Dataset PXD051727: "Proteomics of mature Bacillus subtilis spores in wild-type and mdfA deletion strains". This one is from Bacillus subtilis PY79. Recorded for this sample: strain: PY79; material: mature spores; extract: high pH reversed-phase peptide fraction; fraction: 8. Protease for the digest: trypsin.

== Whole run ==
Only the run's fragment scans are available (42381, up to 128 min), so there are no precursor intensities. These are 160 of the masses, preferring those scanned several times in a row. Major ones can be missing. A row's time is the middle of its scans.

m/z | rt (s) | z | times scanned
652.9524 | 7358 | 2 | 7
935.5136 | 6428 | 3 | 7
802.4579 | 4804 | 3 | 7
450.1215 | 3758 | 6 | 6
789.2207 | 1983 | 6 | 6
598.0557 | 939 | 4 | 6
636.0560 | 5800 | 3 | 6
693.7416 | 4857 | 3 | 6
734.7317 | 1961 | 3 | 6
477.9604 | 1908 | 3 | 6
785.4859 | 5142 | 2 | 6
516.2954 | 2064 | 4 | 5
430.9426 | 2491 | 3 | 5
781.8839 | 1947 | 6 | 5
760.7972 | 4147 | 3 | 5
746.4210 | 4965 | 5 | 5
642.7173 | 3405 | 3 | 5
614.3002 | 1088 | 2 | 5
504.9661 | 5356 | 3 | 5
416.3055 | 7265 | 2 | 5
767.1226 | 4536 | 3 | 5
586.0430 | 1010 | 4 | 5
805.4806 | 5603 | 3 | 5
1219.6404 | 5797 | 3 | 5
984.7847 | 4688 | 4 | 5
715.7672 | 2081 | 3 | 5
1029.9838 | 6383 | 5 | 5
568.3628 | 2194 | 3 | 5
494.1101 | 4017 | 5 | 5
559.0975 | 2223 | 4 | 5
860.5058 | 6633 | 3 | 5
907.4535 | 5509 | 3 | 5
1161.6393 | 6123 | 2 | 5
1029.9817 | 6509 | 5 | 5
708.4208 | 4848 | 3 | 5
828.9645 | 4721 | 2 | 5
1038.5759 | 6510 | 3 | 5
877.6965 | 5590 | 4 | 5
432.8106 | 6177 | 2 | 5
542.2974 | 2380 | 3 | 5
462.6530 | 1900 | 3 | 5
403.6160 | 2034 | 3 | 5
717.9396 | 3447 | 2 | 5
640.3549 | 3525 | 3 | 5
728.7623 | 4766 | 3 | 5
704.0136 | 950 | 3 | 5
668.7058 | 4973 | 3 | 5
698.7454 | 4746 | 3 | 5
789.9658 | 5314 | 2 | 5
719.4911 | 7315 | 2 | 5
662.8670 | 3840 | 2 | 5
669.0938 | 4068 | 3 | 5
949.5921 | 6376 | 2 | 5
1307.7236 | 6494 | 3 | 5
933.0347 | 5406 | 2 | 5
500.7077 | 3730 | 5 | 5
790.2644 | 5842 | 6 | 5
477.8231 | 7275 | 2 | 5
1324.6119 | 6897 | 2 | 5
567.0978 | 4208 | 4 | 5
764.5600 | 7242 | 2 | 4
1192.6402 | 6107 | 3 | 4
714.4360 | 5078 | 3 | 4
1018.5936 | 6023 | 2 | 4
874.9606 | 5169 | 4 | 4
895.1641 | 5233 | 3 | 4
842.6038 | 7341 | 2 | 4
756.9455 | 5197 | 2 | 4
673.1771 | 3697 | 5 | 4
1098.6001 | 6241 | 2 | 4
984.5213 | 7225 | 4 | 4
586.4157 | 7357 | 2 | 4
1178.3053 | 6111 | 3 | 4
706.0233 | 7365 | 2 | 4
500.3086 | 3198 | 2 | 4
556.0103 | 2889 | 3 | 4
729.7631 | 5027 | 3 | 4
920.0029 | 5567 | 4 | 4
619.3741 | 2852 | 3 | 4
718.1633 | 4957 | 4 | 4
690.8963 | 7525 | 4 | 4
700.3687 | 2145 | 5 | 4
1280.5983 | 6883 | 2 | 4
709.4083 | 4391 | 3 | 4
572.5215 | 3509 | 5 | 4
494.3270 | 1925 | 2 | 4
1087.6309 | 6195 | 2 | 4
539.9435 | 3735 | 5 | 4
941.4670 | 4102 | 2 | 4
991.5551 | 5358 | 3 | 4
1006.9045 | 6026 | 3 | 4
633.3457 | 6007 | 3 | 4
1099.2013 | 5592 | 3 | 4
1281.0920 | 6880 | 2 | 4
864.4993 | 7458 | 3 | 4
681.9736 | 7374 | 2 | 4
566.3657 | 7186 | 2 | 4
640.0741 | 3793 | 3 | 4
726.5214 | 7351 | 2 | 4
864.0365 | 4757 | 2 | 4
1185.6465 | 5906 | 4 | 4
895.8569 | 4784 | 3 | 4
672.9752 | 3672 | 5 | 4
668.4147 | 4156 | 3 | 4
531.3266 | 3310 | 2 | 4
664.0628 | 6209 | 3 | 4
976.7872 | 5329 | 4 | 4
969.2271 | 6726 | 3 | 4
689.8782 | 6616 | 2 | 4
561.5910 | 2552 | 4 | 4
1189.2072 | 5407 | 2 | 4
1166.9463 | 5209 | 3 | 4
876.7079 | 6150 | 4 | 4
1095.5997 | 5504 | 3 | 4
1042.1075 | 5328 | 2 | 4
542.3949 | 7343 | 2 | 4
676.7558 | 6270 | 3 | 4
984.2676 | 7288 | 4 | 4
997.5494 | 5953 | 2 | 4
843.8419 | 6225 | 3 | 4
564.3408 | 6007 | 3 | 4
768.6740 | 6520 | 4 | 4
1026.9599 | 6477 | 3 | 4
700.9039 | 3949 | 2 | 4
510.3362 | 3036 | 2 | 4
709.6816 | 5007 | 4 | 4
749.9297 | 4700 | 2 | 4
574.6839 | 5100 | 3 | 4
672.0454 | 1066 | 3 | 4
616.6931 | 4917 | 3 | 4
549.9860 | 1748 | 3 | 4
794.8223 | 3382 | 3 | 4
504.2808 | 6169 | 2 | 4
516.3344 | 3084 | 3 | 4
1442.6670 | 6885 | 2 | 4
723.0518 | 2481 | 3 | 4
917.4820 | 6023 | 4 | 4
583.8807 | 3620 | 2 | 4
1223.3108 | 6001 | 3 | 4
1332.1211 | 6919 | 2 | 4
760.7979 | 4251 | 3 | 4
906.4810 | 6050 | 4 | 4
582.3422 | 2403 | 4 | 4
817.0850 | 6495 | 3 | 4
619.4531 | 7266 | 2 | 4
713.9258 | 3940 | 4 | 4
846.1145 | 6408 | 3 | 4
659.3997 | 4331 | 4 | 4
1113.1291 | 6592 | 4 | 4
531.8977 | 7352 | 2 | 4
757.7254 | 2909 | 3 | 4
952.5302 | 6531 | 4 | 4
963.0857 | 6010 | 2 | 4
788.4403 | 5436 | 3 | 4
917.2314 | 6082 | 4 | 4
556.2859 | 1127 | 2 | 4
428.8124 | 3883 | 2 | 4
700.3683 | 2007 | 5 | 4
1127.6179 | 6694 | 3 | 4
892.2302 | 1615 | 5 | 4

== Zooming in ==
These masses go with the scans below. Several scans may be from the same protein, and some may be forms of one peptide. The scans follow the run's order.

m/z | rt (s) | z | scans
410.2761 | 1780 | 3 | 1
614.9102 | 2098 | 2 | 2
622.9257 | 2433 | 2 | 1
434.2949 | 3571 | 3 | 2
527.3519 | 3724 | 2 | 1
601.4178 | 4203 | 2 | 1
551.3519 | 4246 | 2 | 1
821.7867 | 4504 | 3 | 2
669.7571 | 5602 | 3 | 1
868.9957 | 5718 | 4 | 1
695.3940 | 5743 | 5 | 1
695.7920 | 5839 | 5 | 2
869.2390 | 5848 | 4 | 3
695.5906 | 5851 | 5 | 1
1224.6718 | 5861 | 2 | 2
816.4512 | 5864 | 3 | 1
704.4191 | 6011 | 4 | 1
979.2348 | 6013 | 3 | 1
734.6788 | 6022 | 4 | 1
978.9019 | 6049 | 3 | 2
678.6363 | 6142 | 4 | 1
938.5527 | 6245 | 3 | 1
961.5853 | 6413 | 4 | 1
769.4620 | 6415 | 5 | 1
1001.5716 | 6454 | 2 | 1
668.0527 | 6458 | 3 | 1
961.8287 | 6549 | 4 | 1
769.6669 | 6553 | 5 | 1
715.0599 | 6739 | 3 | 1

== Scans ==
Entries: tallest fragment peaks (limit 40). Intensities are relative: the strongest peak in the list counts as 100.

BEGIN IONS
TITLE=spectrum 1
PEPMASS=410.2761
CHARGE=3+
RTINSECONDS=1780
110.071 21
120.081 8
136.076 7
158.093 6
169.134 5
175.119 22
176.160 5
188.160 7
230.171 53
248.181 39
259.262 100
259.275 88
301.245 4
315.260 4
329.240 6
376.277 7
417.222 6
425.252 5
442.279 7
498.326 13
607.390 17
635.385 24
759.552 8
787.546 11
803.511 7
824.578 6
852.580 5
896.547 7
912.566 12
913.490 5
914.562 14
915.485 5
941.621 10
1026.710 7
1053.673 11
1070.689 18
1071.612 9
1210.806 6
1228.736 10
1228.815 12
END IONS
Annotation:
175.12 → y1 +R
442.28 → y4 +PGL
787.55 → b3 +(tmt)-ISK(tmt)
941.62 → b5 +PG
158.09 → y1-NH3
425.25 → y4-NH3
315.26 → a1
759.55 → a3
1228.82 → p
230.17 → whole tag
Likeliest peptide: (tmt)-ISK(tmt)PGLR 90%
Protein: Small ribosomal subunit protein uS8 (rpsH, P12879)

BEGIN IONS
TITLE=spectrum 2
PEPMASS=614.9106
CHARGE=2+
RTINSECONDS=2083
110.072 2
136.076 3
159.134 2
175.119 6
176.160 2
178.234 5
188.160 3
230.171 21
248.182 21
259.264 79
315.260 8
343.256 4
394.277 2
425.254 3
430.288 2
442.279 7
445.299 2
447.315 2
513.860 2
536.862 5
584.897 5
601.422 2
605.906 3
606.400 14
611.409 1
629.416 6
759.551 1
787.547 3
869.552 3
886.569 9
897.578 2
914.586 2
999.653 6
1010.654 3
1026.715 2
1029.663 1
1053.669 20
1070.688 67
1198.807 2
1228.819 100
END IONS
The same neutral mass as scan 1, in a different charge state, but 5 min later. Recurring here: that scan's b3, y1 and y4.
Annotation:
175.12 → y1 +R
442.28 → y4 +PGL
886.57 → y6 +SK(tmt)
343.26 → b1 +(tmt)-I
430.29 → b2 +S
787.55 → b3 +K(tmt)
425.25 → y4-NH3
869.55 → y6-NH3
315.26 → a1
759.55 → a3
605.91 → p-H2O++
606.40 → p-NH3++
1228.82 → p
230.17 → whole tag
Likeliest peptide: (tmt)-ISK(tmt)PGLR 90%
Protein: Small ribosomal subunit protein uS8 (rpsH, P12879)

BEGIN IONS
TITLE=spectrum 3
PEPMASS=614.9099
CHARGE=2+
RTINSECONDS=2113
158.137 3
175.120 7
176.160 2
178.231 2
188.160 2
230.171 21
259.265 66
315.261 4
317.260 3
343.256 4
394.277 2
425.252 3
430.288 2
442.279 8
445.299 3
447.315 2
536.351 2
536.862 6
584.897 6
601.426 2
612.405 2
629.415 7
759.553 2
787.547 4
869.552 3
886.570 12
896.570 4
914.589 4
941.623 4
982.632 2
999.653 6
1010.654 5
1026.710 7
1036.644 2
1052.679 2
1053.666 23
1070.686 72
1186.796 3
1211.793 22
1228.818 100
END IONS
Same neutral mass as scan 1, at another charge, but 6 min later. The peaks in common include that scan's b3, b5, y1 and y4.
Annotation:
175.12 → y1 +R
442.28 → y4 +PGL
886.57 → y6 +SK(tmt)
343.26 → b1 +(tmt)-I
430.29 → b2 +S
787.55 → b3 +K(tmt)
941.62 → b5 +PG
425.25 → y4-NH3
315.26 → a1
759.55 → a3
1228.82 → p
230.17 → whole tag
Likeliest peptide: (tmt)-ISK(tmt)PGLR 90%
Protein: Small ribosomal subunit protein uS8 (rpsH, P12879)

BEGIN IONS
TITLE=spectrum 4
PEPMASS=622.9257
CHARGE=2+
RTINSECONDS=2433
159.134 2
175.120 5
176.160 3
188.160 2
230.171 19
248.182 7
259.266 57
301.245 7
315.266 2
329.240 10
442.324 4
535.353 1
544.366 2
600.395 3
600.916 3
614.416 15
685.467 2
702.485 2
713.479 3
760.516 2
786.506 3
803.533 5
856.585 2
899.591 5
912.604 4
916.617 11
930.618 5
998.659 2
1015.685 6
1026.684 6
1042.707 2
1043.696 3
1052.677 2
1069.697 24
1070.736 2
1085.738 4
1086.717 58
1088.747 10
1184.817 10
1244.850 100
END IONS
Annotation:
175.12 → y1 +R
702.49 → y4 +GLK(tmt)
803.53 → y5 +T
916.62 → y6 +I
329.24 → b1 +(tmt)-V
442.32 → b2 +I
600.40 → b4 +TG
713.48 → b5 +L
1070.74 → b6 +K(tmt)
786.51 → y5-NH3
899.59 → y6-NH3
301.25 → a1
614.42 → p-NH3++
1244.85 → p
230.17 → whole tag
Likeliest peptide: (tmt)-VITGLK(tmt)R 99%
Protein: Small ribosomal subunit protein uS8 (rpsH, P12879)

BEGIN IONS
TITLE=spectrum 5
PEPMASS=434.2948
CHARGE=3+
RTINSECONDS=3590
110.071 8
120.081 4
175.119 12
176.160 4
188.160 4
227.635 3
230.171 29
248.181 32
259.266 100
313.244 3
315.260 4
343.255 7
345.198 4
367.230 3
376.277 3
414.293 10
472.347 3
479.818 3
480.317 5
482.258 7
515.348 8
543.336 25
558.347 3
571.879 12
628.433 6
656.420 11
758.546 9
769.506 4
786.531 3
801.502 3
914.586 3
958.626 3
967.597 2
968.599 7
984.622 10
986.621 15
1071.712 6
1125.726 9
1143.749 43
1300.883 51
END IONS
Annotation:
175.12 → y1 +R
758.55 → y4 +ILK(tmt)
958.63 → y6 +AE
479.82 → y6++
343.26 → b1 +(tmt)-I
414.29 → b2 +A
543.34 → b3 +E
656.42 → b4 +I
769.51 → b5 +L
628.43 → y3-NH3
315.26 → a1
1300.88 → p
230.17 → whole tag
Likeliest peptide: (tmt)-IAEILK(tmt)R 65%; alternatively (tmt)-LAELLK(tmt)R 35%
Protein: Small ribosomal subunit protein uS8 (rpsH, P12879) (or a close relative)

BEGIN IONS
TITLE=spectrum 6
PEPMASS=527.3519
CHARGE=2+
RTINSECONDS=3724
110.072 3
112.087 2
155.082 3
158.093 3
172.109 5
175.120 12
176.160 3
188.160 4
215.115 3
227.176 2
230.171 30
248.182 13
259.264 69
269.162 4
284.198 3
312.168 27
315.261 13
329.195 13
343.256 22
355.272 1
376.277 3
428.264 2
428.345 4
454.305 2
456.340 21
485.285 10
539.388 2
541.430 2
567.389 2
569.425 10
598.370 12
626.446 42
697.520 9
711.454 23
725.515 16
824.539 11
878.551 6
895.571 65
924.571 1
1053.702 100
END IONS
Annotation:
175.12 → y1 +R
329.20 → y3 +PG
428.26 → y4 +V
485.29 → y5 +G
598.37 → y6 +I
711.45 → y7 +L
343.26 → b1 +(tmt)-L
456.34 → b2 +L
569.43 → b3 +I
626.45 → b4 +G
725.52 → b5 +V
158.09 → y1-NH3
215.12 → y2-NH3
312.17 → y3-NH3
315.26 → a1
428.35 → a2
541.43 → a3
697.52 → a5
1053.70 → p
155.08 → internal-PG
227.18 → internal-LI
284.20 → internal-LIG
112.09 → Imm-R-NH3
230.17 → whole tag
Likeliest peptide: (tmt)-LLIGVPGR 99%
Protein: Putative endonuclease MutS2 (mutSB, P94545)

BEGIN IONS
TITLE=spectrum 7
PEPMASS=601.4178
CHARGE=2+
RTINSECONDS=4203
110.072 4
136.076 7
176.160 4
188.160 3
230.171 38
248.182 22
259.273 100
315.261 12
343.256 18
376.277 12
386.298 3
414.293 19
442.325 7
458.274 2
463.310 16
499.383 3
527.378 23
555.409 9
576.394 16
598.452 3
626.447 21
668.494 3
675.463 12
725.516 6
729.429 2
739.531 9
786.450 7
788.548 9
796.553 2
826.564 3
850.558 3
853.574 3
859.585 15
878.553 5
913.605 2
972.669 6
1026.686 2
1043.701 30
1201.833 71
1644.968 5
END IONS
Annotation:
376.28 → y1 +K(tmt)
463.31 → y2 +S
576.39 → y3 +I
675.46 → y4 +V
788.55 → y5 +L
859.59 → y6 +A
343.26 → b1 +(tmt)-L
414.29 → b2 +A
527.38 → b3 +L
626.45 → b4 +V
739.53 → b5 +I
826.56 → b6 +S
315.26 → a1
386.30 → a2
499.38 → a3
598.45 → a4
1201.83 → p
230.17 → whole tag
Likeliest peptide: (tmt)-LALVISK(tmt) 80%; alternatively (tmt)-LAIVLSK(tmt) 15%
Protein: Fatty acid metabolism regulator protein (fadR, P94548) (or a close relative)

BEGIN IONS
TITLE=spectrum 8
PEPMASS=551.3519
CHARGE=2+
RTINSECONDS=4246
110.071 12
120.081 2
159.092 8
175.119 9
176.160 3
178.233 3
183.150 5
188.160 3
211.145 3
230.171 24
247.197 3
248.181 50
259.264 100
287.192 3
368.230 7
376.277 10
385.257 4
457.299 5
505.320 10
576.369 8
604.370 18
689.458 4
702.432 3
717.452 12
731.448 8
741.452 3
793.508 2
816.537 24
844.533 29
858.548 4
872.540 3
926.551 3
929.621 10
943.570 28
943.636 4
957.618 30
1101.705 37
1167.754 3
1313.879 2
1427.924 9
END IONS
Annotation:
175.12 → y1 +R
385.26 → y3 +PL
702.43 → y6 +GFI
287.19 → b1 +(tmt)-G
457.30 → b3 +IG
604.37 → b4 +F
717.45 → b5 +I
368.23 → y3-NH3
576.37 → a4
689.46 → a5
1101.71 → p
120.08 → Imm-F
230.17 → whole tag
Likeliest peptide: (tmt)-GIGFIPLR 90%
Protein: DegV domain-containing protein YitS (yitS, P70945)

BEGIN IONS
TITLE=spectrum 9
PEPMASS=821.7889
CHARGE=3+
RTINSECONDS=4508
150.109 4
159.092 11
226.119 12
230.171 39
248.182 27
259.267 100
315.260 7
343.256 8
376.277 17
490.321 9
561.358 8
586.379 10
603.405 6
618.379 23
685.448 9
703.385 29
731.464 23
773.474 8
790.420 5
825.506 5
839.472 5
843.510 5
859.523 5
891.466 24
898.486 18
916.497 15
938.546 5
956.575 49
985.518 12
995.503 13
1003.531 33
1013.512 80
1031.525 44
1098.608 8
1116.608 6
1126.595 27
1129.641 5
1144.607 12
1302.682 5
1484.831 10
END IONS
Annotation:
376.28 → y1 +K(tmt)
561.36 → y3 +GQ
618.38 → y4 +G
731.46 → y5 +L
859.52 → y6 +Q
956.58 → y7 +P
343.26 → b1 +(tmt)-I
703.39 → b5
790.42 → b6 +S
1031.53 → b9-CH4SO
1144.61 → b10-CH4SO
315.26 → a1
159.09 → Imm-W
230.17 → whole tag
Likeliest peptide: (tmt)-ISSADSM(ox)ASLWIPQLGGQK(tmt) 90%
Protein: Quinol oxidase subunit 2 (qoxA, P34957)

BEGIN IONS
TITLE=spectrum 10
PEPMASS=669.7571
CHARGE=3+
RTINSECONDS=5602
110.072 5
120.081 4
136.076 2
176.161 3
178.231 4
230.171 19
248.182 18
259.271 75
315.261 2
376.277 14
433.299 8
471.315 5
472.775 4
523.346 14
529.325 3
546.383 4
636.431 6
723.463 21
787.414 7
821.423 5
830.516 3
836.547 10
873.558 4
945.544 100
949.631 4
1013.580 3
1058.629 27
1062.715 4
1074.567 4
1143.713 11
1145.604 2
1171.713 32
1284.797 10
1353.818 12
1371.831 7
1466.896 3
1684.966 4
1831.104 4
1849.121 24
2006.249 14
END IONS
Annotation:
376.28 → y1 +K(tmt)
523.35 → y2 +F
636.43 → y3 +L
723.46 → y4 +S
836.55 → y5 +I
949.63 → y6 +L
1062.72 → y7 +I
830.52 → b3 +(tmt)-NK(tmt)E
945.54 → b4 +D
1058.63 → b5 +I
1171.71 → b6 +L
1284.80 → b7 +I
1371.83 → b8 +S
1353.82 → b8-H2O
1466.90 → b9-H2O
1143.71 → a6
120.08 → Imm-F
230.17 → whole tag
Likeliest peptide: (tmt)-NK(tmt)EDILISLFK(tmt) 90%
Protein: Fatty acid metabolism regulator protein (fadR, P94548)

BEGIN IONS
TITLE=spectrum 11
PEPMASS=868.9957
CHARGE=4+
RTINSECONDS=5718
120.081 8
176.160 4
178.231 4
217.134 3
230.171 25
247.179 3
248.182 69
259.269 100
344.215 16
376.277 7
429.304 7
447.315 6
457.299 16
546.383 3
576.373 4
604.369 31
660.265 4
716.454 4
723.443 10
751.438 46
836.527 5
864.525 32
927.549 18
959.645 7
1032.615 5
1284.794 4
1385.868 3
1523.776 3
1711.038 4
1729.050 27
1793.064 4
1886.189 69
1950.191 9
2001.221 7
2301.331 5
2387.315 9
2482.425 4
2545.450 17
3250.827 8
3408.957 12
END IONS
Annotation:
376.28 → y1 +K(tmt)
447.32 → y2 +A
546.38 → y3 +V
1950.19 → y11
344.22 → b1 +(tmt)-N
457.30 → b2 +I
604.37 → b3 +F
751.44 → b4 +F
864.53 → b5 +I
1523.78 → b11
2482.43 → b15
716.45 → y5-CH4SO
927.55 → y7-CH4SO
1886.19 → y11-CH4SO
2001.22 → y12-CH4SO
2301.33 → y15-CH4SO
2545.45 → y17-CH4SO
429.30 → a2
576.37 → a3
723.44 → a4
836.53 → a5
660.27 → internal-PFGQDD
959.65 → internal-PFK(tmt)K(tmt)
120.08 → Imm-F
230.17 → whole tag
Likeliest peptide: (tmt)-NIFFIPFGQDDPFK(tmt)K(tmt)PNSM(ox)VAK(tmt) 90%
Protein: Dipicolinate synthase subunit B (dpaB, Q04810)

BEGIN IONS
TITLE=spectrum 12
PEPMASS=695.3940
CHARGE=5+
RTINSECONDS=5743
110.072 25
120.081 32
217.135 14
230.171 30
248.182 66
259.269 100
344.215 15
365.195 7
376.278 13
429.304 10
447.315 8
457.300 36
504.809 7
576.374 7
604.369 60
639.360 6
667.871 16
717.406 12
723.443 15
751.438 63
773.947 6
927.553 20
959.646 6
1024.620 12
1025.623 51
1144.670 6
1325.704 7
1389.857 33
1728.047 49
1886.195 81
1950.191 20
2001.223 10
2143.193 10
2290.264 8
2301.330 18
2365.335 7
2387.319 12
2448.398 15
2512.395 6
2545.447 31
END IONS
The same neutral mass as scan 11, in a different charge state and at about the same time. The peaks in common include scan 11's b1, b2, b3, b4, y1, y2 and y11.
Annotation:
376.28 → y1 +K(tmt)
447.32 → y2 +A
1950.19 → y11
2365.34 → y15
2512.40 → y16 +F
344.22 → b1 +(tmt)-N
457.30 → b2 +I
604.37 → b3 +F
751.44 → b4 +F
927.55 → y7-CH4SO
1886.20 → y11-CH4SO
2001.22 → y12-CH4SO
2301.33 → y15-CH4SO
2448.40 → y16-CH4SO
2545.45 → y17-CH4SO
429.30 → a2
576.37 → a3
723.44 → a4
959.65 → internal-PFK(tmt)K(tmt)
120.08 → Imm-F
230.17 → whole tag
Likeliest peptide: (tmt)-NIFFIPFGQDDPFK(tmt)K(tmt)PNSM(ox)VAK(tmt) 90%
Protein: Dipicolinate synthase subunit B (dpaB, Q04810)

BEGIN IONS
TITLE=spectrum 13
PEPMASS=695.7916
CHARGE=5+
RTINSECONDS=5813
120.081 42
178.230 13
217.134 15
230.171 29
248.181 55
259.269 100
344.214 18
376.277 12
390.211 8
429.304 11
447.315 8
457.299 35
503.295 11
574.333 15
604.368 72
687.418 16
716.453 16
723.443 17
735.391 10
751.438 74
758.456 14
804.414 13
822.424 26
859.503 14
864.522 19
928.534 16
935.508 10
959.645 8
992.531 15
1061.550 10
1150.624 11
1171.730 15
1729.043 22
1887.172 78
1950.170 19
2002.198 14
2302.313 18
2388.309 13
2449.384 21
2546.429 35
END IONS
Annotation:
376.28 → y1 +K(tmt)
447.32 → y2 +A
992.53 → y7
344.21 → b1 +(tmt)-N
457.30 → b2 +I
604.37 → b3 +F
751.44 → b4 +F
864.52 → b5 +I
716.45 → y5-CH4SO
928.53 → y7-CH4SO
1887.17 → y11-CH4SO
2002.20 → y12-CH4SO
2302.31 → y15-CH4SO
2449.38 → y16-CH4SO
2546.43 → y17-CH4SO
429.30 → a2
723.44 → a4
959.65 → internal-PFK(tmt)K(tmt)
1171.73 → internal-PFK(tmt)K(tmt)PN(deam)
120.08 → Imm-F
230.17 → whole tag
Likeliest peptide: (tmt)-NIFFIPFGQDDPFK(tmt)K(tmt)PN(deam)SM(ox)VAK(tmt) at M+1 85%
Protein: Dipicolinate synthase subunit B (dpaB, Q04810)

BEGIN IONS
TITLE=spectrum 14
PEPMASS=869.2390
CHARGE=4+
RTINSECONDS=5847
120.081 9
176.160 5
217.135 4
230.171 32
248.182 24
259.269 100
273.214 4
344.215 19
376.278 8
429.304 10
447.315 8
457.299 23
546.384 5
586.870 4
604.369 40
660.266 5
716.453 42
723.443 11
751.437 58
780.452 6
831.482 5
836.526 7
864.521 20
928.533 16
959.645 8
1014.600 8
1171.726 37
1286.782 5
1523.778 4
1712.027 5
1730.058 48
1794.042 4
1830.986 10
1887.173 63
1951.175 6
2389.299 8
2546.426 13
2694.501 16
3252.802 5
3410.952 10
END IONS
Relative to scan 11, this peptide measures about 0.97 Da heavier. Shared peaks include that scan's b2, b3, b4, b5, b11, y1, y2 and y3. Moved by the same mass: that scan's y11 to 1951.18.
Annotation:
376.28 → y1 +K(tmt)
447.32 → y2 +A
546.38 → y3 +V
780.45 → y5 +SM(ox)
1951.18 → y11
344.22 → b1 +(tmt)-N
457.30 → b2 +I
604.37 → b3 +F
751.44 → b4 +F
864.52 → b5 +I
1523.78 → b11
2694.50 → b17
716.45 → y5-CH4SO
831.48 → y6-CH4SO
928.53 → y7-CH4SO
1887.17 → y11-CH4SO
2546.43 → y17-CH4SO
429.30 → a2
723.44 → a4
836.53 → a5
660.27 → internal-PFGQDD
959.65 → internal-PFK(tmt)K(tmt)
1171.73 → internal-PFK(tmt)K(tmt)PN(deam)
120.08 → Imm-F
230.17 → whole tag
Likeliest peptide: (tmt)-NIFFIPFGQDDPFK(tmt)K(tmt)PN(deam)SM(ox)VAK(tmt) 80%
Protein: Dipicolinate synthase subunit B (dpaB, Q04810), if the peptide is right

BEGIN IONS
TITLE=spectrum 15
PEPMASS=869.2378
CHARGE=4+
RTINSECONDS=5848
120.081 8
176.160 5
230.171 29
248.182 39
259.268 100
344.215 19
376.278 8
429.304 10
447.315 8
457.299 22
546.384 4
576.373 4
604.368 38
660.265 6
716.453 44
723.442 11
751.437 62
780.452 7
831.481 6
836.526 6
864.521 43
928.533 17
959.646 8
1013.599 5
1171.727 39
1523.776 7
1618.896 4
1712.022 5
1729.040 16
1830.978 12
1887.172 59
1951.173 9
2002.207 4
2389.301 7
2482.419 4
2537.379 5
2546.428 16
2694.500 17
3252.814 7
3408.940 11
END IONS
Relative to scan 11, this peptide measures about 0.97 Da heavier. The peaks in common include that scan's b3, b4, b5, b11, b15, y1, y2 and y3. Shifted by that mass: scan 11's y11 to 1951.17.
Annotation:
376.28 → y1 +K(tmt)
447.32 → y2 +A
546.38 → y3 +V
780.45 → y5 +SM(ox)
1951.17 → y11
344.22 → b1 +(tmt)-N
457.30 → b2 +I
604.37 → b3 +F
751.44 → b4 +F
864.52 → b5 +I
1523.78 → b11
2482.42 → b15
2694.50 → b17 +PN(deam)
716.45 → y5-CH4SO
831.48 → y6-CH4SO
928.53 → y7-CH4SO
1887.17 → y11-CH4SO
2002.21 → y12-CH4SO
2546.43 → y17-CH4SO
429.30 → a2
576.37 → a3
723.44 → a4
836.53 → a5
660.27 → internal-PFGQDD
959.65 → internal-PFK(tmt)K(tmt)
1171.73 → internal-PFK(tmt)K(tmt)PN(deam)
120.08 → Imm-F
230.17 → whole tag
Likeliest peptide: (tmt)-NIFFIPFGQDDPFK(tmt)K(tmt)PN(deam)SM(ox)VAK(tmt) 90%
Protein: Dipicolinate synthase subunit B (dpaB, Q04810)

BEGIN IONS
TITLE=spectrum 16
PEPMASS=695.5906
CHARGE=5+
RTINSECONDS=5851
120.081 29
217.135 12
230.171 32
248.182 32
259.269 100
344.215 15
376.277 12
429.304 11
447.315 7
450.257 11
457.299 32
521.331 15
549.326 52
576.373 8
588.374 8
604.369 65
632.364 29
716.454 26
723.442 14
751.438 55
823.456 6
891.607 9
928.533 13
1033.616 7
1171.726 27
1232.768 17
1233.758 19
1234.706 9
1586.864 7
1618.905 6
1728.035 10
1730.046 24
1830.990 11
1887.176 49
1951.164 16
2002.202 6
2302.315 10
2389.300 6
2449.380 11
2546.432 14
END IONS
The same neutral mass as scan 15, at another charge and at about the same time. Shared peaks include that scan's b1, b2, b3, b4, y1, y2 and y11.
Annotation:
376.28 → y1 +K(tmt)
447.32 → y2 +A
1951.16 → y11
344.22 → b1 +(tmt)-N
457.30 → b2 +I
604.37 → b3 +F
751.44 → b4 +F
716.45 → y5-CH4SO
928.53 → y7-CH4SO
1887.18 → y11-CH4SO
2002.20 → y12-CH4SO
2302.32 → y15-CH4SO
2449.38 → y16-CH4SO
2546.43 → y17-CH4SO
429.30 → a2
576.37 → a3
723.44 → a4
1171.73 → internal-PFK(tmt)K(tmt)PN(deam)
120.08 → Imm-F
230.17 → whole tag
Likeliest peptide: (tmt)-NIFFIPFGQDDPFK(tmt)K(tmt)PN(deam)SM(ox)VAK(tmt) 75%
Protein: Dipicolinate synthase subunit B (dpaB, Q04810), if the peptide is right

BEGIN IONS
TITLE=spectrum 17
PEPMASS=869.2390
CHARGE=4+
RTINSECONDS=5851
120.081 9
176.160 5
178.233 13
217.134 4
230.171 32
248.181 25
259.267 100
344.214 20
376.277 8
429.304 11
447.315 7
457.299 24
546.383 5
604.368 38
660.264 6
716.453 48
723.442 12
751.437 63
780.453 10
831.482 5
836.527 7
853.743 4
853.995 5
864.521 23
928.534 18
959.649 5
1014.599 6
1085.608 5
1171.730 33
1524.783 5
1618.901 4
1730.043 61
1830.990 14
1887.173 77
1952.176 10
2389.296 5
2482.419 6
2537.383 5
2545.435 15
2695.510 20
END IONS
Same precursor as scan 15 and at about the same time. Recurring here: scan 15's b3, b4, b5, b15, y1, y2, y3 and y5.
Annotation:
376.28 → y1 +K(tmt)
447.32 → y2 +A
546.38 → y3 +V
780.45 → y5 +SM(ox)
344.21 → b1 +(tmt)-N
457.30 → b2 +I
604.37 → b3 +F
751.44 → b4 +F
864.52 → b5 +I
2482.42 → b15
716.45 → y5-CH4SO
831.48 → y6-CH4SO
928.53 → y7-CH4SO
1887.17 → y11-CH4SO
429.30 → a2
723.44 → a4
836.53 → a5
660.26 → internal-PFGQDD
959.65 → internal-PFK(tmt)K(tmt)
1171.73 → internal-PFK(tmt)K(tmt)PN(deam)
120.08 → Imm-F
230.17 → whole tag
Likeliest peptide: (tmt)-NIFFIPFGQDDPFK(tmt)K(tmt)PN(deam)SM(ox)VAK(tmt) 50%; alternatively (tmt)-NIFFIPFGQDDPFK(tmt)K(tmt)PNSM(ox)VAK(tmt) at M+1 25%; alternatively (tmt)-NIFFIPFGQ(deam)DDPFK(tmt)K(tmt)PNSM(ox)VAK(tmt) 15%
Protein: Dipicolinate synthase subunit B (dpaB, Q04810)

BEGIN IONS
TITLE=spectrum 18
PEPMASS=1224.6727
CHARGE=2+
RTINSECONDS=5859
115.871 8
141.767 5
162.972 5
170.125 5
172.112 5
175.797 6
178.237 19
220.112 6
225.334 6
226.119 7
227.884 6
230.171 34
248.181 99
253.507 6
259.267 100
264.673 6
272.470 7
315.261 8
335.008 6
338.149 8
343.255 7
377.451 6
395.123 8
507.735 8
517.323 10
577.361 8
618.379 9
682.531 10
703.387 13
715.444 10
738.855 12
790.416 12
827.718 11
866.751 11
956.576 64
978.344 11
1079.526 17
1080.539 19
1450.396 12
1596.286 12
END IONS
Annotation:
618.38 → y4
956.58 → y7 +PQL
343.26 → b1 +(tmt)-I
517.32 → b3 +SS
703.39 → b5 +AD
790.42 → b6 +S
1079.53 → b9 +MAS
315.26 → a1
230.17 → whole tag
1080.54 → b9 isotope
Likeliest peptide: (tmt)-ISSADSMASLWIPQLGGQK(tmt) at M+1 90%
Protein: Quinol oxidase subunit 2 (qoxA, P34957)

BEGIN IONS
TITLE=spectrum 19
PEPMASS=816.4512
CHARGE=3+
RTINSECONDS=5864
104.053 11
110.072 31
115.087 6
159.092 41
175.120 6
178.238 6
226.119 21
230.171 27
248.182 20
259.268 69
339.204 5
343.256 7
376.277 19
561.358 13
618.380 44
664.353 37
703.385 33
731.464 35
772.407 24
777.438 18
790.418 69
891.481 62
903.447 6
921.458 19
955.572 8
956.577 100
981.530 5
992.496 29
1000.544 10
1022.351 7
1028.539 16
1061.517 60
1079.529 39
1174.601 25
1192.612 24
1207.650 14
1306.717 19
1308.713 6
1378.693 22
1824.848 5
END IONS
Against scan 9, the neutral mass is about 16.01 Da lighter. Shared peaks include scan 9's b1, b5, b6, y1, y3, y4, y5 and y7.
Annotation:
376.28 → y1 +K(tmt)
561.36 → y3 +GQ
618.38 → y4 +G
731.46 → y5 +L
956.58 → y7 +PQ
343.26 → b1 +(tmt)-I
703.39 → b5
790.42 → b6 +S
921.46 → b7 +M
992.50 → b8 +A
1079.53 → b9 +S
1192.61 → b10 +L
1378.69 → b11 +W
772.41 → b6-H2O
903.45 → b7-H2O
1061.52 → b9-H2O
1174.60 → b10-H2O
226.12 → internal-PQ
339.20 → internal-IPQ
104.05 → Imm-M
159.09 → Imm-W
230.17 → whole tag
Likeliest peptide: (tmt)-ISSADSMASLWIPQLGGQK(tmt) 99%
Protein: Quinol oxidase subunit 2 (qoxA, P34957)

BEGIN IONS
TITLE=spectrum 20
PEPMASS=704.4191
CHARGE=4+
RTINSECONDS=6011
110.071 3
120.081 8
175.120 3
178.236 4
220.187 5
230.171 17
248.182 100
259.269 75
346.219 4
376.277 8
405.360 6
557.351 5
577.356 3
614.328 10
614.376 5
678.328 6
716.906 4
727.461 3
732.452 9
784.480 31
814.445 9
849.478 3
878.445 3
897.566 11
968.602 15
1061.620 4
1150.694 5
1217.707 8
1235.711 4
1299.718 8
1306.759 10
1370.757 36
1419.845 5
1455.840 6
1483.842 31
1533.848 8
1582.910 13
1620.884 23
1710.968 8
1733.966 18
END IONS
Annotation:
175.12 → y1 +R
1061.62 → y7
1217.71 → y9 +GV
716.91 → y11++ +SQ
1533.85 → y12 +T
1620.88 → y13 +S
1733.97 → y14 +I
557.35 → b3 +(tmt)-VLN(deam)
614.38 → b4 +G
727.46 → b5 +L
784.48 → b6 +G
897.57 → b7 +I
968.60 → b8 +A
230.17 → whole tag
Likeliest peptide: (tmt)-VLN(deam)GLGIAIISTSQGVLTDK(tmt)EAR 85%
Protein: Small ribosomal subunit protein uS8 (rpsH, P12879)

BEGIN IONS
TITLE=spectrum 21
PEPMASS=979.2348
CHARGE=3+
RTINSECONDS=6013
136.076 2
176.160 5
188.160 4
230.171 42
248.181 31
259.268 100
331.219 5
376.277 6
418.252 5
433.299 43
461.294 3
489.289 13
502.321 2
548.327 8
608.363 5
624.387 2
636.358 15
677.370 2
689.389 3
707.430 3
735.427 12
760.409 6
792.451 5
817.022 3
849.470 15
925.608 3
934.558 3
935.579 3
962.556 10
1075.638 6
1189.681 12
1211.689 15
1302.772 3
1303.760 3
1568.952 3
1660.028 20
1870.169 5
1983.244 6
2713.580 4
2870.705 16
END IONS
Annotation:
376.28 → y1 +K(tmt)
433.30 → y2 +G
548.33 → y3 +D
677.37 → y4 +E
331.22 → b1 +(tmt)-T
418.25 → b2 +S
489.29 → b3 +A
636.36 → b4 +F
735.43 → b5 +V
792.45 → b6 +G
849.47 → b7 +G
962.56 → b8 +L
1075.64 → b9 +L
1189.68 → b10 +N
1302.77 → b11 +I
1660.03 → b12 +K(tmt)
1870.17 → b14 +PL
935.58 → b14++
1983.24 → b15 +L
760.41 → y5-CH4SO
1211.69 → y9-CH4SO
1568.95 → y10-CH4SO
461.29 → a3
608.36 → a4
707.43 → a5
934.56 → a8
230.17 → whole tag
Likeliest peptide: (tmt)-TSAFVGGLLNIK(tmt)PLLQM(ox)EDGK(tmt) at M+1 95%
Protein: DegV domain-containing protein YitS (yitS, P70945)

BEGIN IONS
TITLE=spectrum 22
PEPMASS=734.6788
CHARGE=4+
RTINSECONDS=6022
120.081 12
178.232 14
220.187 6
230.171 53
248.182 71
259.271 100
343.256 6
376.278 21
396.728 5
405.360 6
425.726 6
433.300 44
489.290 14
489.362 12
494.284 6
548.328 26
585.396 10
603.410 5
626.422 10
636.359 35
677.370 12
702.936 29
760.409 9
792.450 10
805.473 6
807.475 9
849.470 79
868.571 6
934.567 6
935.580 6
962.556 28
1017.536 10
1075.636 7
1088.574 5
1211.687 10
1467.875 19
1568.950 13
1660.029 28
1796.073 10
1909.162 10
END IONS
Annotation:
376.28 → y1 +K(tmt)
433.30 → y2 +G
548.33 → y3 +D
677.37 → y4 +E
489.29 → b3 +(tmt)-TSA
636.36 → b4 +F
792.45 → b6 +VG
849.47 → b7 +G
962.56 → b8 +L
1075.64 → b9 +L
1660.03 → b12 +NIK(tmt)
935.58 → b14++ +PL
760.41 → y5-CH4SO
1211.69 → y9-CH4SO
1568.95 → y10-CH4SO
1796.07 → y12-CH4SO
1909.16 → y13-CH4SO
934.57 → a8
585.40 → internal-NIK(tmt)
120.08 → Imm-F
230.17 → whole tag
Likeliest peptide: (tmt)-TSAFVGGLLNIK(tmt)PLLQM(ox)EDGK(tmt) at M+1 95%
Protein: DegV domain-containing protein YitS (yitS, P70945)

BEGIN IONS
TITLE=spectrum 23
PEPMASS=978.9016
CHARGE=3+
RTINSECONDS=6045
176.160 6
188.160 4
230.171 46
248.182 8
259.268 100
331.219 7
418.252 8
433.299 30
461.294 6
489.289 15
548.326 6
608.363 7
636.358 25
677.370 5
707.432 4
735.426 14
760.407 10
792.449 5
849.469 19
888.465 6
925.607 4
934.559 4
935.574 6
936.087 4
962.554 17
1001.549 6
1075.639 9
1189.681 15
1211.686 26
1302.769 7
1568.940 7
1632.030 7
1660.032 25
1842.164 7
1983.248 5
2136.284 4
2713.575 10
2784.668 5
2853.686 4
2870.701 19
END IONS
Annotation:
433.30 → y2 +GK(tmt)
548.33 → y3 +D
677.37 → y4 +E
331.22 → b1 +(tmt)-T
418.25 → b2 +S
489.29 → b3 +A
636.36 → b4 +F
735.43 → b5 +V
792.45 → b6 +G
849.47 → b7 +G
962.55 → b8 +L
1075.64 → b9 +L
1189.68 → b10 +N
1302.77 → b11 +I
1660.03 → b12 +K(tmt)
1983.25 → b15 +PLL
760.41 → y5-CH4SO
888.47 → y6-CH4SO
1001.55 → y7-CH4SO
1211.69 → y9-CH4SO
1568.94 → y10-CH4SO
2136.28 → y16-CH4SO
461.29 → a3
608.36 → a4
707.43 → a5
934.56 → a8
1632.03 → a12
230.17 → whole tag
Likeliest peptide: (tmt)-TSAFVGGLLNIK(tmt)PLLQM(ox)EDGK(tmt) 99%
Protein: DegV domain-containing protein YitS (yitS, P70945)

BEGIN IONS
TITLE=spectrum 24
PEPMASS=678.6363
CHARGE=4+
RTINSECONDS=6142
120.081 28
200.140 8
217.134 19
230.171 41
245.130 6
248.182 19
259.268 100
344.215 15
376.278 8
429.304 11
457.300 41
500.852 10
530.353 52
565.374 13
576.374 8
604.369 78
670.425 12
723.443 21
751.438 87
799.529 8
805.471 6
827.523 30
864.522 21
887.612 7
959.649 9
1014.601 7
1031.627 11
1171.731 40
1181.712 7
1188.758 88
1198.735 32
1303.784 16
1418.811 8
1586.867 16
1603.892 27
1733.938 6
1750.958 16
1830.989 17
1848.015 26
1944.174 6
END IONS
Compared with scan 12, this peptide measures about 761.42 Da lighter. Recurring here: scan 12's b1, b2, b3 and b4. Moved by the same mass: scan 12's y11 to 1188.76 (y6 here), y15 to 1603.89 (y10 here), y16 to 1750.96 (y11 here).
Annotation:
1188.76 → y6
1303.78 → y7 +D
1418.81 → y8 +D
1603.89 → y10 +GQ
1750.96 → y11 +F
1848.02 → y12 +P
344.22 → b1 +(tmt)-N
457.30 → b2 +I
604.37 → b3 +F
751.44 → b4 +F
864.52 → b5 +I
1171.73 → y6-NH3
1586.87 → y10-NH3
1733.94 → y11-NH3
1830.99 → y12-NH3
429.30 → a2
576.37 → a3
723.44 → a4
217.13 → internal-PF-CO
245.13 → internal-PF
959.65 → internal-PFK(tmt)K(tmt)
120.08 → Imm-F
230.17 → whole tag
Likeliest peptide: (tmt)-NIFFIPFGQDDPFK(tmt)K(tmt)PN 99%
Protein: Dipicolinate synthase subunit B (dpaB, Q04810)

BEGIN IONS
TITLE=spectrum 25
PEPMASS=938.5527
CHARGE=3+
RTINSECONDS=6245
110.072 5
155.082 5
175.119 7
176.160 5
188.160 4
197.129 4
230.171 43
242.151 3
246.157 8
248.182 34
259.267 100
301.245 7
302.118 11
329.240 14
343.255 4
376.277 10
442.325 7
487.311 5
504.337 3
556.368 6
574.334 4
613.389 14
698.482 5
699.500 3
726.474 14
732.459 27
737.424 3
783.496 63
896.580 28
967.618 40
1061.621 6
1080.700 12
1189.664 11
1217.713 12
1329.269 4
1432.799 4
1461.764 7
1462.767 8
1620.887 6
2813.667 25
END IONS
Relative to scan 20, the neutral mass is about 1.01 Da lighter. Recurring here: scan 20's y1, y7, y9 and y13.
Annotation:
175.12 → y1 +R
246.16 → y2 +A
732.46 → y4 +K(tmt)E
1061.62 → y7 +LTD
1217.71 → y9 +GV
1432.80 → y11 +SQ
1620.89 → y13 +ST
329.24 → b1 +(tmt)-V
442.33 → b2 +L
556.37 → b3 +N
613.39 → b4 +G
726.47 → b5 +L
783.50 → b6 +G
896.58 → b7 +I
967.62 → b8 +A
1080.70 → b9 +I
301.25 → a1
698.48 → a5
2813.67 → p
242.15 → internal-GIA
487.31 → internal-K(tmt)E
230.17 → whole tag
Likeliest peptide: (tmt)-VLNGLGIAIISTSQGVLTDK(tmt)EAR 99%
Protein: Small ribosomal subunit protein uS8 (rpsH, P12879)

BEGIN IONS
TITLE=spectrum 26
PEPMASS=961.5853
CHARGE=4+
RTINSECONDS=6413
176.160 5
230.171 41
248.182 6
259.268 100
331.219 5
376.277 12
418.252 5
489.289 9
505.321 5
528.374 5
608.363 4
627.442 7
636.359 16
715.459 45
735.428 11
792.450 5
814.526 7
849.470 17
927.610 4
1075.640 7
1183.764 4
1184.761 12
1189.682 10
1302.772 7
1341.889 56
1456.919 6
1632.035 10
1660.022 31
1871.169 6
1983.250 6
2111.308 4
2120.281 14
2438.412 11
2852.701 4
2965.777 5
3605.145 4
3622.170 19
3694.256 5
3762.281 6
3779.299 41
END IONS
Compared with scan 23, this peptide measures about 908.63 Da heavier. The peaks in common include scan 23's b5, b6, b7, b9, b10, b11, b12 and b15.
Annotation:
376.28 → y1 +K(tmt)
505.32 → y2 +E
715.46 → y4 +PL
814.53 → y5 +V
927.61 → y6 +L
1341.89 → y8 +GK(tmt)
1456.92 → y9 +D
331.22 → b1 +(tmt)-T
418.25 → b2 +S
489.29 → b3 +A
636.36 → b4 +F
735.43 → b5 +V
792.45 → b6 +G
849.47 → b7 +G
1075.64 → b9 +LL
1189.68 → b10 +N
1302.77 → b11 +I
1660.02 → b12 +K(tmt)
1983.25 → b15 +PLL
2111.31 → b16 +Q
2120.28 → y15-CH4SO
2438.41 → b19-CH4SO
2852.70 → b21-CH4SO
2965.78 → b22-CH4SO
608.36 → a4
1632.04 → a12
528.37 → internal-GK(tmt)L
627.44 → internal-GK(tmt)LV
230.17 → whole tag
Likeliest peptide: (tmt)-TSAFVGGLLNIK(tmt)PLLQM(ox)EDGK(tmt)LVPLEK(tmt) 90%
Protein: DegV domain-containing protein YitS (yitS, P70945)

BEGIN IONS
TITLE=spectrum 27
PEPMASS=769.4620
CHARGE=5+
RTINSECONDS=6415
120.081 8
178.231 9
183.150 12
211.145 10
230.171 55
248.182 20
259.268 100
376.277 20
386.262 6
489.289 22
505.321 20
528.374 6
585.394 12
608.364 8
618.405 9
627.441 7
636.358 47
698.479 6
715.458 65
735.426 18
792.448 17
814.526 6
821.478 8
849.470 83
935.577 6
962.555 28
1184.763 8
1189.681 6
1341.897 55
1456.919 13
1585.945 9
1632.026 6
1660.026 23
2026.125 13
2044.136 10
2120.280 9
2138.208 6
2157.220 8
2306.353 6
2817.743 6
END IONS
Same neutral mass as scan 26, at another charge and at about the same time. Shared peaks include that scan's b10, b12, y1, y2, y4, y5, y8 and y9.
Annotation:
376.28 → y1 +K(tmt)
505.32 → y2 +E
618.41 → y3 +L
715.46 → y4 +P
814.53 → y5 +V
1341.90 → y8 +GK(tmt)L
1456.92 → y9 +D
489.29 → b3 +(tmt)-TSA
636.36 → b4 +F
735.43 → b5 +V
792.45 → b6 +G
849.47 → b7 +G
962.56 → b8 +L
1189.68 → b10 +LN
1660.03 → b12 +IK(tmt)
935.58 → b14++ +PL
2120.28 → y15-CH4SO
2817.74 → y19-CH4SO
608.36 → a4
821.48 → a7
1632.03 → a12
183.15 → internal-PL-CO
211.15 → internal-PL
528.37 → internal-GK(tmt)L
585.39 → internal-NIK(tmt)
627.44 → internal-GK(tmt)LV
698.48 → internal-LNIK(tmt)
120.08 → Imm-F
230.17 → whole tag
Likeliest peptide: (tmt)-TSAFVGGLLNIK(tmt)PLLQM(ox)EDGK(tmt)LVPLEK(tmt) 99%
Protein: DegV domain-containing protein YitS (yitS, P70945)

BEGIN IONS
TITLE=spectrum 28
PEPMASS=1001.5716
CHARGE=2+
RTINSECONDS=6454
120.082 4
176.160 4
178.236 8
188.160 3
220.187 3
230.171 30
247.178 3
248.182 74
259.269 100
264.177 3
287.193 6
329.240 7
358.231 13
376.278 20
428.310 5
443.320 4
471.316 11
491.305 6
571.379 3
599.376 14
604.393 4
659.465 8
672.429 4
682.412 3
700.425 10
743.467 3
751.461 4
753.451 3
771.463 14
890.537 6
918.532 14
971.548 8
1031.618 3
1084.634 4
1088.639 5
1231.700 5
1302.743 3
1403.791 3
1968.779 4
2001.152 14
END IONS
Annotation:
376.28 → y1 +K(tmt)
491.31 → y2 +D
604.39 → y3 +L
751.46 → y4 +F
971.55 → y6 +GY
1084.63 → y7 +I
1231.70 → y8 +F
1302.74 → y9 +A
1403.79 → y10 +T
287.19 → b1 +(tmt)-G
358.23 → b2 +A
471.32 → b3 +L
599.38 → b4 +Q
700.43 → b5 +T
771.46 → b6 +A
918.53 → b7 +F
1031.62 → b8 +I
1088.64 → b9 +G
682.41 → b5-H2O
753.45 → b6-H2O
443.32 → a3
571.38 → a4
672.43 → a5
743.47 → a6
890.54 → a7
120.08 → Imm-F
230.17 → whole tag
Likeliest peptide: (tmt)-GALQTAFIGYFLDK(tmt) 99%
Protein: Probable N-acetyltransferase YjcK (yjcK, O31633)

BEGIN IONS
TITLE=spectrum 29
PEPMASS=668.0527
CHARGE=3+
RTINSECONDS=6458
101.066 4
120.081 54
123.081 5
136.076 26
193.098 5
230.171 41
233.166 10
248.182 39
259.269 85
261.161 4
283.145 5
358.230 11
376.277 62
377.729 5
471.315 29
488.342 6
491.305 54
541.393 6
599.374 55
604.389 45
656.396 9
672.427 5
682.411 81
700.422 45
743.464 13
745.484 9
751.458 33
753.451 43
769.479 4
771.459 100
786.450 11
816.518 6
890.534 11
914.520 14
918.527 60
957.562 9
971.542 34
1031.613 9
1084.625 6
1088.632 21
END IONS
Same neutral mass as scan 28, in a different charge state and at about the same time. The peaks in common include scan 28's b8, b9, y1, y2, y3, y4, y6 and y7.
Annotation:
376.28 → y1 +K(tmt)
491.31 → y2 +D
604.39 → y3 +L
751.46 → y4 +F
914.52 → y5 +Y
971.54 → y6 +G
1084.63 → y7 +I
358.23 → b2 +(tmt)-GA
471.32 → b3 +L
599.37 → b4 +Q
700.42 → b5 +T
771.46 → b6 +A
918.53 → b7 +F
1031.61 → b8 +I
1088.63 → b9 +G
682.41 → b5-H2O
753.45 → b6-H2O
672.43 → a5
743.46 → a6
890.53 → a7
233.17 → internal-FI-CO
261.16 → internal-FI
120.08 → Imm-F
136.08 → Imm-Y
230.17 → whole tag
Likeliest peptide: (tmt)-GALQTAFIGYFLDK(tmt) 99%
Protein: Probable N-acetyltransferase YjcK (yjcK, O31633)
Another precursor seems to contribute: (tmt)-VVIFGAGTAGIGIAEQLR [z=3] - b3 541.39, b5 745.48, y7 786.45, b6 816.52

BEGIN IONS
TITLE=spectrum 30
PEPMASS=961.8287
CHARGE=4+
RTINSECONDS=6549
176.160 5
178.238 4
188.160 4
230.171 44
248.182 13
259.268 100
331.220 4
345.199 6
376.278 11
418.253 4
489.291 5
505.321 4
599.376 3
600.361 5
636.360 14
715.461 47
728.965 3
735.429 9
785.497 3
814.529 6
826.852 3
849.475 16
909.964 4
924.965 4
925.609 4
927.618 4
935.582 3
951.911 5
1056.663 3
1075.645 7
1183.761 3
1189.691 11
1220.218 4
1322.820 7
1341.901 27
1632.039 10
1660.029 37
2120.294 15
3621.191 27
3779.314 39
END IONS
Annotation:
376.28 → y1 +K(tmt)
505.32 → y2 +E
715.46 → y4 +PL
814.53 → y5 +V
927.62 → y6 +L
1341.90 → y8 +GK(tmt)
728.97 → y9++ +D
331.22 → b1 +(tmt)-T
418.25 → b2 +S
489.29 → b3 +A
636.36 → b4 +F
735.43 → b5 +V
849.48 → b7 +GG
1075.65 → b9 +LL
1189.69 → b10 +N
1660.03 → b12 +IK(tmt)
935.58 → b14++ +PL
2120.29 → y15-CH4SO
1632.04 → a12
230.17 → whole tag
Likeliest peptide: (tmt)-TSAFVGGLLNIK(tmt)PLLQM(ox)EDGK(tmt)LVPLEK(tmt) at M+1 95%
Protein: DegV domain-containing protein YitS (yitS, P70945)

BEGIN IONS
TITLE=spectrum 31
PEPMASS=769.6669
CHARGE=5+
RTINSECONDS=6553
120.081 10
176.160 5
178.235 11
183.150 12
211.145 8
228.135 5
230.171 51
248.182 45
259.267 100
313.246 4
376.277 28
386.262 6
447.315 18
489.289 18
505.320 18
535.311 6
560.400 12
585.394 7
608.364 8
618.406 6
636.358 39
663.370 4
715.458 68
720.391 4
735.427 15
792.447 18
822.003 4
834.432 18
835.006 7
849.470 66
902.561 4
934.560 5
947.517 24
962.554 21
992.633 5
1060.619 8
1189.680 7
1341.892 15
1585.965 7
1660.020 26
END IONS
Annotation:
376.28 → y1 +K(tmt)
505.32 → y2 +E
618.41 → y3 +L
715.46 → y4 +P
1341.89 → y8
1585.97 → y10 +ED
489.29 → b3 +(tmt)-TSA
636.36 → b4 +F
735.43 → b5 +V
792.45 → b6 +G
849.47 → b7 +G
962.55 → b8 +L
1189.68 → b10 +LN
1660.02 → b12 +IK(tmt)
822.00 → b12-NH3++
608.36 → a4
934.56 → a8
183.15 → internal-PL-CO
211.15 → internal-PL
228.14 → internal-LN
585.39 → internal-NIK(tmt)
120.08 → Imm-F
230.17 → whole tag
Likeliest peptide: (tmt)-TSAFVGGLLNIK(tmt)PLLQM(ox)EDGK(tmt)LVPLEK(tmt) at M+1 95%
Protein: DegV domain-containing protein YitS (yitS, P70945)

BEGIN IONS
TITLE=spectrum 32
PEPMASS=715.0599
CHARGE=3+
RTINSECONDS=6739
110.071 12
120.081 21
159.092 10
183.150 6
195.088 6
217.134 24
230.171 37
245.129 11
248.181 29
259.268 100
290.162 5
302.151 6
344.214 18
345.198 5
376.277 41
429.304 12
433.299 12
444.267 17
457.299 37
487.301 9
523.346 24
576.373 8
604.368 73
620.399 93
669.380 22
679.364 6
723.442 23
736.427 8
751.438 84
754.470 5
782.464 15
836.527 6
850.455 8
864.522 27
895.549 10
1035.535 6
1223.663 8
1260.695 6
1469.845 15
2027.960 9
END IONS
Against scan 24, this peptide measures about 568.36 Da lighter. The peaks in common include that scan's b1, b2, b3, b4 and b5. Shifted by that mass: scan 24's y6 to 620.40 (y3 here), y8 to 850.46 (y5 here), y10 to 1035.54 (y7 here).
Annotation:
376.28 → y1 +K(tmt)
523.35 → y2 +F
620.40 → y3 +P
850.46 → y5 +DD
1035.54 → y7 +GQ
344.21 → b1 +(tmt)-N
457.30 → b2 +I
604.37 → b3 +F
751.44 → b4 +F
864.52 → b5 +I
429.30 → a2
576.37 → a3
723.44 → a4
836.53 → a5
217.13 → internal-PF-CO
245.13 → internal-PF
302.15 → internal-PFG
120.08 → Imm-F
230.17 → whole tag
Likeliest peptide: (tmt)-NIFFIPFGQDDPFK(tmt) 99%
Protein: Dipicolinate synthase subunit B (dpaB, Q04810)

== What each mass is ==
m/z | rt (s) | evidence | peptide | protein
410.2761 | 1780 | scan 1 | (tmt)-ISK(tmt)PGLR | rpsH
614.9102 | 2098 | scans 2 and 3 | (tmt)-ISK(tmt)PGLR | rpsH
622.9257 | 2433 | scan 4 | (tmt)-VITGLK(tmt)R | rpsH
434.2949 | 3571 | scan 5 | (tmt)-IAEILK(tmt)R (I or L uncertain) | rpsH (or a close relative)
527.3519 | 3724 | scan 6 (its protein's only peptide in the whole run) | (tmt)-LLIGVPGR | mutSB (rests on one peptide)
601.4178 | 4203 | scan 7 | (tmt)-LALVISK(tmt) (I or L uncertain) | fadR (or a close relative)
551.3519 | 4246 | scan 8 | (tmt)-GIGFIPLR | yitS
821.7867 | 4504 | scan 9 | (tmt)-ISSADSM(ox)ASLWIPQLGGQK(tmt) | qoxA
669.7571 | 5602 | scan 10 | (tmt)-NK(tmt)EDILISLFK(tmt) | fadR
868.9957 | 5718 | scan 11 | (tmt)-NIFFIPFGQDDPFK(tmt)K(tmt)PNSM(ox)VAK(tmt) | dpaB
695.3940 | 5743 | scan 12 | (tmt)-NIFFIPFGQDDPFK(tmt)K(tmt)PNSM(ox)VAK(tmt) | dpaB
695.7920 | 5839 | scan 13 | (tmt)-NIFFIPFGQDDPFK(tmt)K(tmt)PN(deam)SM(ox)VAK(tmt) at M+1 | dpaB
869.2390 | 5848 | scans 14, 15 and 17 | (tmt)-NIFFIPFGQDDPFK(tmt)K(tmt)PN(deam)SM(ox)VAK(tmt) | dpaB
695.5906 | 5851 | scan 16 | (tmt)-NIFFIPFGQDDPFK(tmt)K(tmt)PN(deam)SM(ox)VAK(tmt) (uncertain) | dpaB, if the peptide is right
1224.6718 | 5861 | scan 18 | (tmt)-ISSADSMASLWIPQLGGQK(tmt) at M+1 | qoxA
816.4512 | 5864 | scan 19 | (tmt)-ISSADSMASLWIPQLGGQK(tmt) | qoxA
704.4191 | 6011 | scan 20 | (tmt)-VLN(deam)GLGIAIISTSQGVLTDK(tmt)EAR | rpsH
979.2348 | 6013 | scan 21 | (tmt)-TSAFVGGLLNIK(tmt)PLLQM(ox)EDGK(tmt) at M+1 | yitS
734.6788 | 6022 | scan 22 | (tmt)-TSAFVGGLLNIK(tmt)PLLQM(ox)EDGK(tmt) at M+1 | yitS
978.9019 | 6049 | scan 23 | (tmt)-TSAFVGGLLNIK(tmt)PLLQM(ox)EDGK(tmt) | yitS
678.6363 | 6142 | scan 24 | (tmt)-NIFFIPFGQDDPFK(tmt)K(tmt)PN | dpaB
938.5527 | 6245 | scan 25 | (tmt)-VLNGLGIAIISTSQGVLTDK(tmt)EAR | rpsH
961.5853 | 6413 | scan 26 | (tmt)-TSAFVGGLLNIK(tmt)PLLQM(ox)EDGK(tmt)LVPLEK(tmt) | yitS
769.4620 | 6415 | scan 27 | (tmt)-TSAFVGGLLNIK(tmt)PLLQM(ox)EDGK(tmt)LVPLEK(tmt) | yitS
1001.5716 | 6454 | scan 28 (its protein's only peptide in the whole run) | (tmt)-GALQTAFIGYFLDK(tmt) | yjcK (rests on one peptide)
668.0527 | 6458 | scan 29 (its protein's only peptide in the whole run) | (tmt)-GALQTAFIGYFLDK(tmt) | yjcK (rests on one peptide)
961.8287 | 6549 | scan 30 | (tmt)-TSAFVGGLLNIK(tmt)PLLQM(ox)EDGK(tmt)LVPLEK(tmt) at M+1 | yitS
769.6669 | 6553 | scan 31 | (tmt)-TSAFVGGLLNIK(tmt)PLLQM(ox)EDGK(tmt)LVPLEK(tmt) at M+1 | yitS
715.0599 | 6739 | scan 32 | (tmt)-NIFFIPFGQDDPFK(tmt) | dpaB

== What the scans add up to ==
- Scans 1, 2, 3, 4, 5, 20 and 25: 4 peptides of Small ribosomal subunit protein uS8 (rpsH, P12879). These scans cover residues 36-42, 73-86 and 97-119 of its 132 residues. 1 of the peptides could also come from a close relative.
- Scans 7 and 10: 2 peptides of Fatty acid metabolism regulator protein (fadR, P94548). These scans cover residues 49-59 and 83-89 of its 194 residues. 1 of the peptides could also come from a close relative.
- Scans 8, 21, 22, 23, 26, 27, 30 and 31: 3 peptides of DegV domain-containing protein YitS (yitS, P70945). These scans cover residues 22-29 and 178-204 of its 283 residues.
- Scans 11, 12, 13, 15, 17, 24 and 32: 3 peptides of Dipicolinate synthase subunit B (dpaB, Q04810). These scans cover residues 150-171 of its 200 residues. Scans 14 and 16 may belong here too.